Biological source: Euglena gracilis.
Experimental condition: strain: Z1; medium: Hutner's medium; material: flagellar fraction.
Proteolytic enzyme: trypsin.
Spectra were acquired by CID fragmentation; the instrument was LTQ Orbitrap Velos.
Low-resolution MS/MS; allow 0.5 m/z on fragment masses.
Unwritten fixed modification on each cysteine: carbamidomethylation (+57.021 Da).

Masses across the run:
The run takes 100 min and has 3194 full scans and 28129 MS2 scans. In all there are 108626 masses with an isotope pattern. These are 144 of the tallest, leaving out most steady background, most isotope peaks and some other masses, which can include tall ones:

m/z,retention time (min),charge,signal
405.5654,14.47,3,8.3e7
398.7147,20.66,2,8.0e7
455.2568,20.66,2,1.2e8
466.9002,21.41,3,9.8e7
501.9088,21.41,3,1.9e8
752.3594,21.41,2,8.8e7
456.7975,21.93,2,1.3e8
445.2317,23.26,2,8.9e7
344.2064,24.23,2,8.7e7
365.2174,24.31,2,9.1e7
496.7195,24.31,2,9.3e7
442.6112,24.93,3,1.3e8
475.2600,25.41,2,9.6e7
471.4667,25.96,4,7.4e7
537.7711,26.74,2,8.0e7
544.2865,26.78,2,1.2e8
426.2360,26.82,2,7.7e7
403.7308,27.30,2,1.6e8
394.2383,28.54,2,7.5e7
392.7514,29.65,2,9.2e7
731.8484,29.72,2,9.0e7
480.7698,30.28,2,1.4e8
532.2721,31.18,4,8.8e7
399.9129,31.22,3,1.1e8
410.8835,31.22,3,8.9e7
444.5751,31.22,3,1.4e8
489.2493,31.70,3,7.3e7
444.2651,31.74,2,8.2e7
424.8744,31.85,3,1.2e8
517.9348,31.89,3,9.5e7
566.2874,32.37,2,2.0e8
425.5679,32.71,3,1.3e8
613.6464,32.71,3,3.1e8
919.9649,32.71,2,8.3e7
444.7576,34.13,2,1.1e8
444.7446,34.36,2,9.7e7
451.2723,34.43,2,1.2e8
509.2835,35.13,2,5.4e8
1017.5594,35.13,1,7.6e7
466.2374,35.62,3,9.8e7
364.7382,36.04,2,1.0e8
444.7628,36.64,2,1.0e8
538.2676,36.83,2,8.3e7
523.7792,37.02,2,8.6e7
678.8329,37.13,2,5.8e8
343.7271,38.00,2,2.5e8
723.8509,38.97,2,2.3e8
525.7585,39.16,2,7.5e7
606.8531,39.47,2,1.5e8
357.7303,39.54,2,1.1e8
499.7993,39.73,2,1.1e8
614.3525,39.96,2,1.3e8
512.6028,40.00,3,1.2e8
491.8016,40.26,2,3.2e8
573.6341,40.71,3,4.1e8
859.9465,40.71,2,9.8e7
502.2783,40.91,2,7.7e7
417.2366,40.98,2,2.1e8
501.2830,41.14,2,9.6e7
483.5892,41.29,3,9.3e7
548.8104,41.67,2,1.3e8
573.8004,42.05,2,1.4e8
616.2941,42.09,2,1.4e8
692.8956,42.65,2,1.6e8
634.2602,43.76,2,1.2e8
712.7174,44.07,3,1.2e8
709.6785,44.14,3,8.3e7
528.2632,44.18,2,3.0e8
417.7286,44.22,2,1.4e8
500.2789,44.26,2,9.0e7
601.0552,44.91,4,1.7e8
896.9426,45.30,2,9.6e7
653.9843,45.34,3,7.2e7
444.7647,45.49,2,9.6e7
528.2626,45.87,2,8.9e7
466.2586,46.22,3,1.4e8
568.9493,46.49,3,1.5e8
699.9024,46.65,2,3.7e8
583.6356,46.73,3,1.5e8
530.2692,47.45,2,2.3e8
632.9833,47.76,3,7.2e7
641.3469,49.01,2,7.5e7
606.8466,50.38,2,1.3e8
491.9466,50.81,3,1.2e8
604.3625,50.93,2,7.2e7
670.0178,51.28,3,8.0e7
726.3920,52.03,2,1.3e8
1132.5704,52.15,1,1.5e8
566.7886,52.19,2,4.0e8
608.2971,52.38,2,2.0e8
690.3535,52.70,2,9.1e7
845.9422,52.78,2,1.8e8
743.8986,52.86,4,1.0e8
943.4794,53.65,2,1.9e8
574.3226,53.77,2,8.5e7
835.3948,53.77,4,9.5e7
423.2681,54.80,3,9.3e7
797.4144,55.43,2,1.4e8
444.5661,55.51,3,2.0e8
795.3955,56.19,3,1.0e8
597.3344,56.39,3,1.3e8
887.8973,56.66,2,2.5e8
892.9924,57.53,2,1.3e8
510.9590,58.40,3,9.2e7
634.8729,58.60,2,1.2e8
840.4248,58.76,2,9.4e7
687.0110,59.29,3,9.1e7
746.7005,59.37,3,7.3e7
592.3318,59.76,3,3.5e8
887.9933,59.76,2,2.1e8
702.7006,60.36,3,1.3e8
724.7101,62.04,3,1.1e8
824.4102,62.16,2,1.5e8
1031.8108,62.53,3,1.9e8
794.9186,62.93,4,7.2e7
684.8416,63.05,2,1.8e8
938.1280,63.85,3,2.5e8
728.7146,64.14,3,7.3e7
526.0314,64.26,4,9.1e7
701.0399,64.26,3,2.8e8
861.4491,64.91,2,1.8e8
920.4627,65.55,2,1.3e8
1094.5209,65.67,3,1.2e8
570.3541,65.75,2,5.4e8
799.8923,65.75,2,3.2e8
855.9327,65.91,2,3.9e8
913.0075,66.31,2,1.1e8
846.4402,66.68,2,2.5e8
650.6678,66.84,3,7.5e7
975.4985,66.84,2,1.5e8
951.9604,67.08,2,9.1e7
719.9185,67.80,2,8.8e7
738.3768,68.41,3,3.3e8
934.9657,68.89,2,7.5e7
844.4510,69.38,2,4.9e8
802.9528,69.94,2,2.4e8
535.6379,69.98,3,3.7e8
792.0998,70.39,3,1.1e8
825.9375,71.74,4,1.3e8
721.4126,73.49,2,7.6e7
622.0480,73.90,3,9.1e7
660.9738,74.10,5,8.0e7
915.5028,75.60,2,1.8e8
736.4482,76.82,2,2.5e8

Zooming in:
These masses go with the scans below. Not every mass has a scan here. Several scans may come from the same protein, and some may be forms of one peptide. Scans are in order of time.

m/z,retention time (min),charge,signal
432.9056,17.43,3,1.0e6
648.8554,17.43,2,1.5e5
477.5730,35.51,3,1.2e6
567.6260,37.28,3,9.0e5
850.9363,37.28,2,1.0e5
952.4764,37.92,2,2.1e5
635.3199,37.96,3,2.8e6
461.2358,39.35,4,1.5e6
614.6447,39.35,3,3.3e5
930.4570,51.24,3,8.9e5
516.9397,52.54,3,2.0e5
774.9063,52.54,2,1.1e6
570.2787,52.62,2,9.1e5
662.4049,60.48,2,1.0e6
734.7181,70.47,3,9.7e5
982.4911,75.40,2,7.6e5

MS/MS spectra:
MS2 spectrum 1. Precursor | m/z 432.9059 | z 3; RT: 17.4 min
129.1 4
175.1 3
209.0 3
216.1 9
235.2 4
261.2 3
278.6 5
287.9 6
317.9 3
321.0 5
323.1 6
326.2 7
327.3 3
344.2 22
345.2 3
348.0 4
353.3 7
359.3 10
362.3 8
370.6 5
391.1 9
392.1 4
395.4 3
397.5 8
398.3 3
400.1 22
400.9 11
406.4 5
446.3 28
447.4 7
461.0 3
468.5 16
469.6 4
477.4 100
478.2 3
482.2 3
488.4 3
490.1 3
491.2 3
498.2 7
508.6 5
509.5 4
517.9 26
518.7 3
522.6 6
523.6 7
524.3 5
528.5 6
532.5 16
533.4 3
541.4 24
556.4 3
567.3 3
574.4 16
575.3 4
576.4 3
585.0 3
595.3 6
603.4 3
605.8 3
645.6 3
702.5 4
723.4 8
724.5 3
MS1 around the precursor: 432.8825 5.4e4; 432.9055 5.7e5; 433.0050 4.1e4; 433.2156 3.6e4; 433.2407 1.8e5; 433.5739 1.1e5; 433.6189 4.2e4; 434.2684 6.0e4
Sequence: SKQPGPGAQSALR
Conf.: secure
Interpreted peaks: 175.1 -> y1 | 359.3 -> y3 | 446.3 -> y4 | 574.4 -> y5 | 702.5 -> y7 | 400.1 -> y8²⁺ | 477.4 -> y10²⁺ | 541.4 -> y11²⁺ | 216.1 -> b2 | 344.2 -> b3 | 498.2 -> b5 | 595.3 -> b6 | 723.4 -> b8 | 362.3 -> b8²⁺ | 468.5 -> y10-H2O²⁺ | 532.5 -> y11-H2O²⁺ | 326.2 -> b3-H2O | 447.4 -> y4 13C | 575.3 -> y5 13C | 724.5 -> b8 13C

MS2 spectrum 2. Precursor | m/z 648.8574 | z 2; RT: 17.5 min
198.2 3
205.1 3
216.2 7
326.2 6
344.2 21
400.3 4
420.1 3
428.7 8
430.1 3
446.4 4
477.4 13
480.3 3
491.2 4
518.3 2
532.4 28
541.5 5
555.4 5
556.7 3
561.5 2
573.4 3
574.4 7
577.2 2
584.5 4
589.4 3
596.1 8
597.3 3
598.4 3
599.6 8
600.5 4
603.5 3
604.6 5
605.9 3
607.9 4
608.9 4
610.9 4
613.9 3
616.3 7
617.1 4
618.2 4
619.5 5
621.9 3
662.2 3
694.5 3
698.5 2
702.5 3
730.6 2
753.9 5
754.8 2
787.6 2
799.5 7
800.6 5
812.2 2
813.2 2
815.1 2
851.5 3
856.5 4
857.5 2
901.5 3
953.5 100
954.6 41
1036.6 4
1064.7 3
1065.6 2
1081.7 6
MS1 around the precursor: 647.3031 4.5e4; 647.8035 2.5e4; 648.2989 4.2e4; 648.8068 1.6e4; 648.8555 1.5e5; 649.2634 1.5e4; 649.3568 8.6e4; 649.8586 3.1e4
Same neutral mass as scan 1, at another charge and at about the same time. Shared peaks include that scan's b2, b3, y4, y5, y7 and y10²⁺.
Sequence: SKQPGPGAQSALR
Conf.: secure
Interpreted peaks: 446.4 -> y4 | 574.4 -> y5 | 702.5 -> y7 | 799.5 -> y8 | 856.5 -> y9 | 428.7 -> y9²⁺ | 953.5 -> y10 | 477.4 -> y10²⁺ | 1081.7 -> y11 | 216.2 -> b2 | 344.2 -> b3 | 851.5 -> b9 | 1064.7 -> y11-NH3 | 532.4 -> y11-H2O²⁺ | 198.2 -> b2-H2O | 326.2 -> b3-H2O | 480.3 -> b5-H2O | 800.6 -> y8 13C | 857.5 -> y9 13C | 954.6 -> y10 13C | 1065.6 -> y11-NH3 13C

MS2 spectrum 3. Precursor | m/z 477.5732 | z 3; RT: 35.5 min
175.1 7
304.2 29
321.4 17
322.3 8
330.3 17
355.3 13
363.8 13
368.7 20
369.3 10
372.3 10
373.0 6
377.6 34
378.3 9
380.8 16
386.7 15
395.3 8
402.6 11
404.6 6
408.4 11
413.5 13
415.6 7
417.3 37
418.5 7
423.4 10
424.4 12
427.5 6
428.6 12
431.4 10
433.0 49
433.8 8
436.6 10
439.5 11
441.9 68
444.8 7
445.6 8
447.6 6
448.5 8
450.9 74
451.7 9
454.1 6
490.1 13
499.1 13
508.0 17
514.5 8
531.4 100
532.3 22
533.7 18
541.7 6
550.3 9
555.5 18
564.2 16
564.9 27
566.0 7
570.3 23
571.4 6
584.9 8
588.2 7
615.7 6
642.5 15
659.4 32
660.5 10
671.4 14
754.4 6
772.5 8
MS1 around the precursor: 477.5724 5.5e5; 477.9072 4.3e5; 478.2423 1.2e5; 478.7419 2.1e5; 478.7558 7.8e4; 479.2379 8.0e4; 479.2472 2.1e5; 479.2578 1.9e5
Sequence: GDHLFTTQNLER
Conf.: secure
Interpreted peaks: 175.1 -> y1 | 304.2 -> y2 | 417.3 -> y3 | 531.4 -> y4 | 659.4 -> y5 | 330.3 -> y5²⁺ | 380.8 -> y6²⁺ | 431.4 -> y7²⁺ | 570.3 -> b5 | 671.4 -> b6 | 772.5 -> b7 | 386.7 -> b7²⁺ | 450.9 -> b8²⁺ | 508.0 -> b9²⁺ | 754.4 -> b7-H2O | 441.9 -> b8-H2O²⁺ | 555.5 -> b10-H2O²⁺ | 395.3 -> a4 | 418.5 -> y3 13C | 532.3 -> y4 13C | 571.4 -> b5 13C | 660.5 -> y5 13C

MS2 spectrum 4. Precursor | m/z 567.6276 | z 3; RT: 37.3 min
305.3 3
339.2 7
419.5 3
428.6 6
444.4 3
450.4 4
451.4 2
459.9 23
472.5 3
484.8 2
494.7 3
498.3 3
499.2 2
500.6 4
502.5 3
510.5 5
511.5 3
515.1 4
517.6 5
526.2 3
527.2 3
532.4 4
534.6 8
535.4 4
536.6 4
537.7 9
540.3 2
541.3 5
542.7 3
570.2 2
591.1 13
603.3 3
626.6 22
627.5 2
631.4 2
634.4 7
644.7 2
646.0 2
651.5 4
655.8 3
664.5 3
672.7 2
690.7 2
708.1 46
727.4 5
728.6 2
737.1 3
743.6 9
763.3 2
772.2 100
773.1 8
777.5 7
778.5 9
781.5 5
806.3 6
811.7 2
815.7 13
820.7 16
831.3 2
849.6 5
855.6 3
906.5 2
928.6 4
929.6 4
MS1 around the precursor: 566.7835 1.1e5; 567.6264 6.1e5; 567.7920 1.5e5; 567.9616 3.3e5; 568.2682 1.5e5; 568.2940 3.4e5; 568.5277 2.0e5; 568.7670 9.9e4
Sequence: ASGAYAIVISHNPDTGK
Conf.: secure
Interpreted peaks: 305.3 -> y3 | 631.4 -> y6 | 591.1 -> y11²⁺ | 626.6 -> y12²⁺ | 708.1 -> y13²⁺ | 743.6 -> y14²⁺ | 772.2 -> y15²⁺ | 815.7 -> y16²⁺ | 634.4 -> b7

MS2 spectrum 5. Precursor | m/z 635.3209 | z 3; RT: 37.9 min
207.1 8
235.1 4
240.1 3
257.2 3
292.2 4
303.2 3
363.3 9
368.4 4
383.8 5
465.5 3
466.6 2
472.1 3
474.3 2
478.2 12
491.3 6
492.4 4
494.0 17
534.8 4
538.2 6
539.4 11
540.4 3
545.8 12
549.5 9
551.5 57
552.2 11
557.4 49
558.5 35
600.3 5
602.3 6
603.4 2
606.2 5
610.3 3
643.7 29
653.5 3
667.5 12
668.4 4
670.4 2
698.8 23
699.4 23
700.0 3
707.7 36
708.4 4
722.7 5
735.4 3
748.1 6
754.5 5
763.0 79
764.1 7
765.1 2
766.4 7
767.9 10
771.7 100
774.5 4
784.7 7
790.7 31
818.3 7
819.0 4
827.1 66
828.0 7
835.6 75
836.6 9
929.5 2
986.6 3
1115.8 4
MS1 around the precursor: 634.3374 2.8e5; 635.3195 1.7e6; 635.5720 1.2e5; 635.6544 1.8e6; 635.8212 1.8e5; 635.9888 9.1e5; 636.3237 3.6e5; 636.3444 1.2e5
Sequence: AYQQQGIEGYVQHVQR
Conf.: secure
Interpreted peaks: 303.2 -> y2 | 539.4 -> y4 | 667.5 -> y5 | 766.4 -> y6 | 929.5 -> y7 | 986.6 -> y8 | 494.0 -> y8²⁺ | 1115.8 -> y9 | 643.7 -> y11²⁺ | 707.7 -> y12²⁺ | 771.7 -> y13²⁺ | 835.6 -> y14²⁺ | 557.4 -> y14³⁺ | 235.1 -> b2 | 363.3 -> b3 | 491.3 -> b4 | 549.5 -> y9-H2O²⁺ | 474.3 -> b4-NH3 | 602.3 -> b5-NH3 | 207.1 -> a2 | 698.8 -> y12-H2O²⁺ or y12-NH3²⁺ | 540.4 -> y4 13C | 603.4 -> b5-NH3 13C | 668.4 -> y5 13C

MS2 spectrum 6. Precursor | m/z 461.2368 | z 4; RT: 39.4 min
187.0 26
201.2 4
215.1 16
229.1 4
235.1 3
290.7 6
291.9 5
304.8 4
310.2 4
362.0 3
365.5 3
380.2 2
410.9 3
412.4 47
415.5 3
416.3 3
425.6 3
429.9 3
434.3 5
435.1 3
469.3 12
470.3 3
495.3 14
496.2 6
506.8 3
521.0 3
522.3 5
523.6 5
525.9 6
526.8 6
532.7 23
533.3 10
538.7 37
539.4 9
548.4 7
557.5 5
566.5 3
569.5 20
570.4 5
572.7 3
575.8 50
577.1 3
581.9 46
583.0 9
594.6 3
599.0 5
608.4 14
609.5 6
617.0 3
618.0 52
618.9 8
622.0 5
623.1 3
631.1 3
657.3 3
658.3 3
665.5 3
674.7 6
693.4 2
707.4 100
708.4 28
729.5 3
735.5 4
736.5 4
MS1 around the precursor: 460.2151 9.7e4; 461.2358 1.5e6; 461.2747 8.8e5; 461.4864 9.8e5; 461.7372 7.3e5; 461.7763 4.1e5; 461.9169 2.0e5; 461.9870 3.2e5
Sequence: VEEHLPSGYTFLGHQK
Conf.: secure
Interpreted peaks: 412.4 -> y3 | 469.3 -> y4 | 729.5 -> y6 | 569.5 -> y10²⁺ | 618.0 -> y11²⁺ | 538.7 -> y14³⁺ | 581.9 -> y15³⁺ | 229.1 -> b2 | 495.3 -> b4 | 608.4 -> b5 | 201.2 -> a2 | 470.3 -> y4 13C | 496.2 -> b4 13C | 609.5 -> b5 13C

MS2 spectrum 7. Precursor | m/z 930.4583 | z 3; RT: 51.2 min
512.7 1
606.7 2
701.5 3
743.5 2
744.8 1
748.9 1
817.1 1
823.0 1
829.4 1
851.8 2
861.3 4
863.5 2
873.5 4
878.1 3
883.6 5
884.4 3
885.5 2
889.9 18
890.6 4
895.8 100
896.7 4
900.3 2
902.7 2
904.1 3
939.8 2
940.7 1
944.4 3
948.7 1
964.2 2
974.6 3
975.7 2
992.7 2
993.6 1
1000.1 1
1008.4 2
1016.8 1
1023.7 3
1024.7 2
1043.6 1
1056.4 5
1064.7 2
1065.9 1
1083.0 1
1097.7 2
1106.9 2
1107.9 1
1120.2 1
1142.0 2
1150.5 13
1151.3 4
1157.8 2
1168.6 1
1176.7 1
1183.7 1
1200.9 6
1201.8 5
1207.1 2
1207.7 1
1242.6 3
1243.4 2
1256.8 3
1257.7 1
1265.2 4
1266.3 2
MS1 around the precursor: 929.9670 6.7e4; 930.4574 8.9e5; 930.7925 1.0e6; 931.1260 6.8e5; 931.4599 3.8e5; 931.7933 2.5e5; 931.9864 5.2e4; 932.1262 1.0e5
Sequence: not identified

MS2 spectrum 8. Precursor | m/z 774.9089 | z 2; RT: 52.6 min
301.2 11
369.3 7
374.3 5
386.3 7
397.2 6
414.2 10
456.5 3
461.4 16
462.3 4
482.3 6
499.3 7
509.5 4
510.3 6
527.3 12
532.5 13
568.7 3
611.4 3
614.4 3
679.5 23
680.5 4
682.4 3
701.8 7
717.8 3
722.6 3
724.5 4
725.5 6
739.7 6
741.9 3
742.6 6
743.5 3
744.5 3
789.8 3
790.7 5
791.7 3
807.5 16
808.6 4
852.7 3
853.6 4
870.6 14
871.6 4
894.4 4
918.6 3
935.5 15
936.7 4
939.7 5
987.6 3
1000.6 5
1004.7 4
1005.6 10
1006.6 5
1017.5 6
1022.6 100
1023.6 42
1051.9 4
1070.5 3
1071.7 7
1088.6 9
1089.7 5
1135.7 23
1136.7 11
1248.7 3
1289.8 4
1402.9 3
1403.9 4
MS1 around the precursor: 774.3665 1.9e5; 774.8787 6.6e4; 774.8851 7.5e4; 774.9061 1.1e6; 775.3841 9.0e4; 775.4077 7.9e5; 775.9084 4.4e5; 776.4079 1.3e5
Sequence: ANDLISQQFASNLK
Conf.: secure
Interpreted peaks: 374.3 -> y3 | 461.4 -> y4 | 532.5 -> y5 | 679.5 -> y6 | 807.5 -> y7 | 935.5 -> y8 | 1022.6 -> y9 | 1135.7 -> y10 | 1248.7 -> y11 | 301.2 -> b3 | 414.2 -> b4 | 527.3 -> b5 | 614.4 -> b6 | 870.6 -> b8 | 1017.5 -> b9 | 1088.6 -> b10 | 1289.8 -> b12 | 1402.9 -> b13 | 918.6 -> y8-NH3 | 1005.6 -> y9-NH3 | 397.2 -> b4-NH3 | 510.3 -> b5-NH3 | 724.5 -> b7-H2O | 725.5 -> b7-NH3 | 1000.6 -> b9-NH3 | 1070.5 -> b10-H2O | 1071.7 -> b10-NH3 | 386.3 -> a4 | 499.3 -> a5 | 462.3 -> y4 13C | 680.5 -> y6 13C | 808.6 -> y7 13C | 871.6 -> b8 13C | 936.7 -> y8 13C | 1006.6 -> y9-NH3 13C | 1023.6 -> y9 13C | 1089.7 -> b10 13C | 1136.7 -> y10 13C

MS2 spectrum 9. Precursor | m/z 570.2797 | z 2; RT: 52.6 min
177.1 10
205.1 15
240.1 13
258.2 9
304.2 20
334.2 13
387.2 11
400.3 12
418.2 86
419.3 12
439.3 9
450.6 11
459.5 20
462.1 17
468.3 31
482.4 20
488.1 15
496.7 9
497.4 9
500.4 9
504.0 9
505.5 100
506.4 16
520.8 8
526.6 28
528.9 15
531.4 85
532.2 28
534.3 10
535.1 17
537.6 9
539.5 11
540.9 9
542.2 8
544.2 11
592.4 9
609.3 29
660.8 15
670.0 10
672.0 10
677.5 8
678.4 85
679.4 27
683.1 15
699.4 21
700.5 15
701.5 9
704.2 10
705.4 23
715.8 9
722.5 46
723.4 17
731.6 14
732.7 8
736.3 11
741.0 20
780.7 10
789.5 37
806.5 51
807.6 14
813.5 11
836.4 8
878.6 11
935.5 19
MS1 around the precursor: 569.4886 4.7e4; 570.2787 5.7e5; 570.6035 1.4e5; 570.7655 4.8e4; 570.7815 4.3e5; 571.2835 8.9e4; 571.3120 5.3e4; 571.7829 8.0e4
Sequence: GFEQFLNER
Conf.: secure
Interpreted peaks: 304.2 -> y2 | 418.2 -> y3 | 531.4 -> y4 | 678.4 -> y5 | 806.5 -> y6 | 935.5 -> y7 | 468.3 -> y7²⁺ | 205.1 -> b2 | 334.2 -> b3 | 609.3 -> b5 | 722.5 -> b6 | 836.4 -> b7 | 400.3 -> y3-H2O | 177.1 -> a2 | 419.3 -> y3 13C | 679.4 -> y5 13C | 723.4 -> b6 13C | 807.6 -> y6 13C

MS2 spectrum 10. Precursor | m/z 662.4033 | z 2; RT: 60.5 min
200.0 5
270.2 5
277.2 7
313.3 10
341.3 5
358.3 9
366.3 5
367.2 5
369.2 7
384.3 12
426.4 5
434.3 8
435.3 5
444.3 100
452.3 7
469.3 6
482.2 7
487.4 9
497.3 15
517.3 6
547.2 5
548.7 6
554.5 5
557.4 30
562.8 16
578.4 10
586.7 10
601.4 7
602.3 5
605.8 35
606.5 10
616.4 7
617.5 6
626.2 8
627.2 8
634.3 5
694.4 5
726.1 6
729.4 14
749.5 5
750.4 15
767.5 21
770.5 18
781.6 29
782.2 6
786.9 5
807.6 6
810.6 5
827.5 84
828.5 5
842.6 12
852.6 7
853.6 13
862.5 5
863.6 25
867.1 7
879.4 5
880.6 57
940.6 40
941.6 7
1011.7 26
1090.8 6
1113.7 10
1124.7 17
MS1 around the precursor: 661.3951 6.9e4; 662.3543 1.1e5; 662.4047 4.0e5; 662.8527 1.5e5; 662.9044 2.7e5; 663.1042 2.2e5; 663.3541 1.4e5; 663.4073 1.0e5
Sequence: AQLAIGNVLPLSK
Conf.: secure
Interpreted peaks: 444.3 -> y4 | 557.4 -> y5 | 770.5 -> y7 | 827.5 -> y8 | 940.6 -> y9 | 1011.7 -> y10 | 1124.7 -> y11 | 562.8 -> y11²⁺ | 627.2 -> y12²⁺ | 313.3 -> b3 | 384.3 -> b4 | 497.3 -> b5 | 767.5 -> b8 | 880.6 -> b9 | 1090.8 -> b11 | 810.6 -> y8-NH3 | 366.3 -> b4-H2O | 367.2 -> b4-NH3 | 749.5 -> b8-H2O | 750.4 -> b8-NH3 | 862.5 -> b9-H2O | 863.6 -> b9-NH3 | 469.3 -> a5 | 852.6 -> a9 | 828.5 -> y8 13C | 941.6 -> y9 13C

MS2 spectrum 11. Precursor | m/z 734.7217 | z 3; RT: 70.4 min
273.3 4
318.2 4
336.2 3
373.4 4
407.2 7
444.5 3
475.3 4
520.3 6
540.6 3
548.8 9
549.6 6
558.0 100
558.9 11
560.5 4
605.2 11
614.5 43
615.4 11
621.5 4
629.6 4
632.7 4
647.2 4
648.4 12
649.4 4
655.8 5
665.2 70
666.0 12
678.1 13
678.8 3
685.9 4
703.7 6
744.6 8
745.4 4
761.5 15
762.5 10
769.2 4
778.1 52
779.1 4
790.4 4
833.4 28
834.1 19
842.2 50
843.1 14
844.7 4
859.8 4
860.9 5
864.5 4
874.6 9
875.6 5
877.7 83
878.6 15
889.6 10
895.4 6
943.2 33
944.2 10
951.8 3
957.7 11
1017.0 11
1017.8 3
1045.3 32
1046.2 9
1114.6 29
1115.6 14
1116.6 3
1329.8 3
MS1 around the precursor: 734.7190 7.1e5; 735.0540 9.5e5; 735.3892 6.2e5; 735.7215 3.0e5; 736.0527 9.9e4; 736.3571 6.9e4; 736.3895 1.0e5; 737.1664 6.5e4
Sequence: IGFMAQLITLPQFHTEAER
Conf.: secure
Interpreted peaks: 605.2 -> y5 | 889.6 -> y7 | 1114.6 -> y9 | 558.0 -> y9²⁺ | 614.5 -> y10²⁺ | 665.2 -> y11²⁺ | 778.1 -> y13²⁺ | 842.2 -> y14²⁺ | 877.7 -> y15²⁺ | 943.2 -> y16²⁺ | 1017.0 -> y17²⁺ | 678.1 -> y17³⁺ | 1045.3 -> y18²⁺ | 318.2 -> b3 | 520.3 -> b5 | 648.4 -> b6 | 761.5 -> b7 | 874.6 -> b8 | 548.8 -> y9-H2O²⁺ | 957.7 -> b9-H2O | 833.4 -> y14-H2O²⁺ or y14-NH3²⁺ | 649.4 -> b6 13C | 875.6 -> b8 13C | 1115.6 -> y9 13C

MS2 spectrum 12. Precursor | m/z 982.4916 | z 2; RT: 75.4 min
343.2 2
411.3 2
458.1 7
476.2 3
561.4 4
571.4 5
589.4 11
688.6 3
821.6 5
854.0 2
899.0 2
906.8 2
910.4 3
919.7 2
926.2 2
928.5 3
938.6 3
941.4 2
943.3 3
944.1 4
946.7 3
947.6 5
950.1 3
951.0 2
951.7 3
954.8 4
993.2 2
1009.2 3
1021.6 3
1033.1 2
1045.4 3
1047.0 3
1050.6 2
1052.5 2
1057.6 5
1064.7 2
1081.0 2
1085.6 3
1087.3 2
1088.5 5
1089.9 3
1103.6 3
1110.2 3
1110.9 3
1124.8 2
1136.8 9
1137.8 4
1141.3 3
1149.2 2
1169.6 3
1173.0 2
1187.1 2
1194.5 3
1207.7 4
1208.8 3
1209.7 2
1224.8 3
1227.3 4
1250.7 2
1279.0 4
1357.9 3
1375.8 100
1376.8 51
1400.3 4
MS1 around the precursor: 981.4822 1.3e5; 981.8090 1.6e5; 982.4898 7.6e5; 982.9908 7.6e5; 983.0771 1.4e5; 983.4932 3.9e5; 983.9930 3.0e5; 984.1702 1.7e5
Sequence: IDCSIPAADSIFDADLLK
Conf.: probable
Interpreted peaks: 821.6 -> y7 | 1136.8 -> y10 | 1207.7 -> y11 | 1375.8 -> y13 | 476.2 -> b4 | 589.4 -> b5 | 571.4 -> b5-H2O | 561.4 -> a5 | 1137.8 -> y10 13C | 1208.8 -> y11 13C | 1376.8 -> y13 13C

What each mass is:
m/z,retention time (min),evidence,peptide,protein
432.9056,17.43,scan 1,SKQPGPGAQSALR,40S small subunit ribosomal protein uS11 (A0A7L5NT04)
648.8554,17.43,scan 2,SKQPGPGAQSALR,40S small subunit ribosomal protein uS11 (A0A7L5NT04)
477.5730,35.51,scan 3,GDHLFTTQNLER,MS-ICL
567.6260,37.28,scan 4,ASGAYAIVISHNPDTGK,60S large subunit ribosomal protein uL2 (A0A7L5NWP8)
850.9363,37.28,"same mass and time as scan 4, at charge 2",ASGAYAIVISHNPDTGK,60S large subunit ribosomal protein uL2 (A0A7L5NWP8)
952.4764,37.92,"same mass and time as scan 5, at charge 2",AYQQQGIEGYVQHVQR,MS-ICL
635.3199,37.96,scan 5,AYQQQGIEGYVQHVQR,MS-ICL
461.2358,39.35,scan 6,VEEHLPSGYTFLGHQK,MS-ICL
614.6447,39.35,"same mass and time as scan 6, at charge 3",VEEHLPSGYTFLGHQK,MS-ICL
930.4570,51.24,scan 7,unlabelled,-
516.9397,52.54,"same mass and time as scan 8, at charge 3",ANDLISQQFASNLK,MS-ICL
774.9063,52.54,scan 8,ANDLISQQFASNLK,MS-ICL
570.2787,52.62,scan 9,GFEQFLNER,Large ribosomal subunit protein eL22 (A0A7L5NWK6)
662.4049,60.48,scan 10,AQLAIGNVLPLSK,60S large subunit ribosomal protein uL2 (A0A7L5NWP8)
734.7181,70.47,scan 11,IGFMAQLITLPQFHTEAER,MS-ICL
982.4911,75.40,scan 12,IDCSIPAADSIFDADLLK,Large ribosomal subunit protein eL22 (A0A7L5NWK6)

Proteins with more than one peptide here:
- Scans 3, 5, 6, 8 and 11: 5 peptides of malate synthase (MS-ICL, Q8LPA6, Euglena gracilis). These scans cover residues 992-1003, 1025-1038, 1078-1096 and 1103-1134 of its 1165 residues.
- Scans 4 and 10: 2 peptides of 60S large subunit ribosomal protein uL2 (A0A7L5NWP8, Euglena gracilis). These scans cover residues 94-106 and 129-145 of its 264 residues.
- Scans 9 and 12: 2 peptides of Large ribosomal subunit protein eL22 (A0A7L5NWK6, Euglena gracilis). These scans cover residues 65-91 of its 170 residues.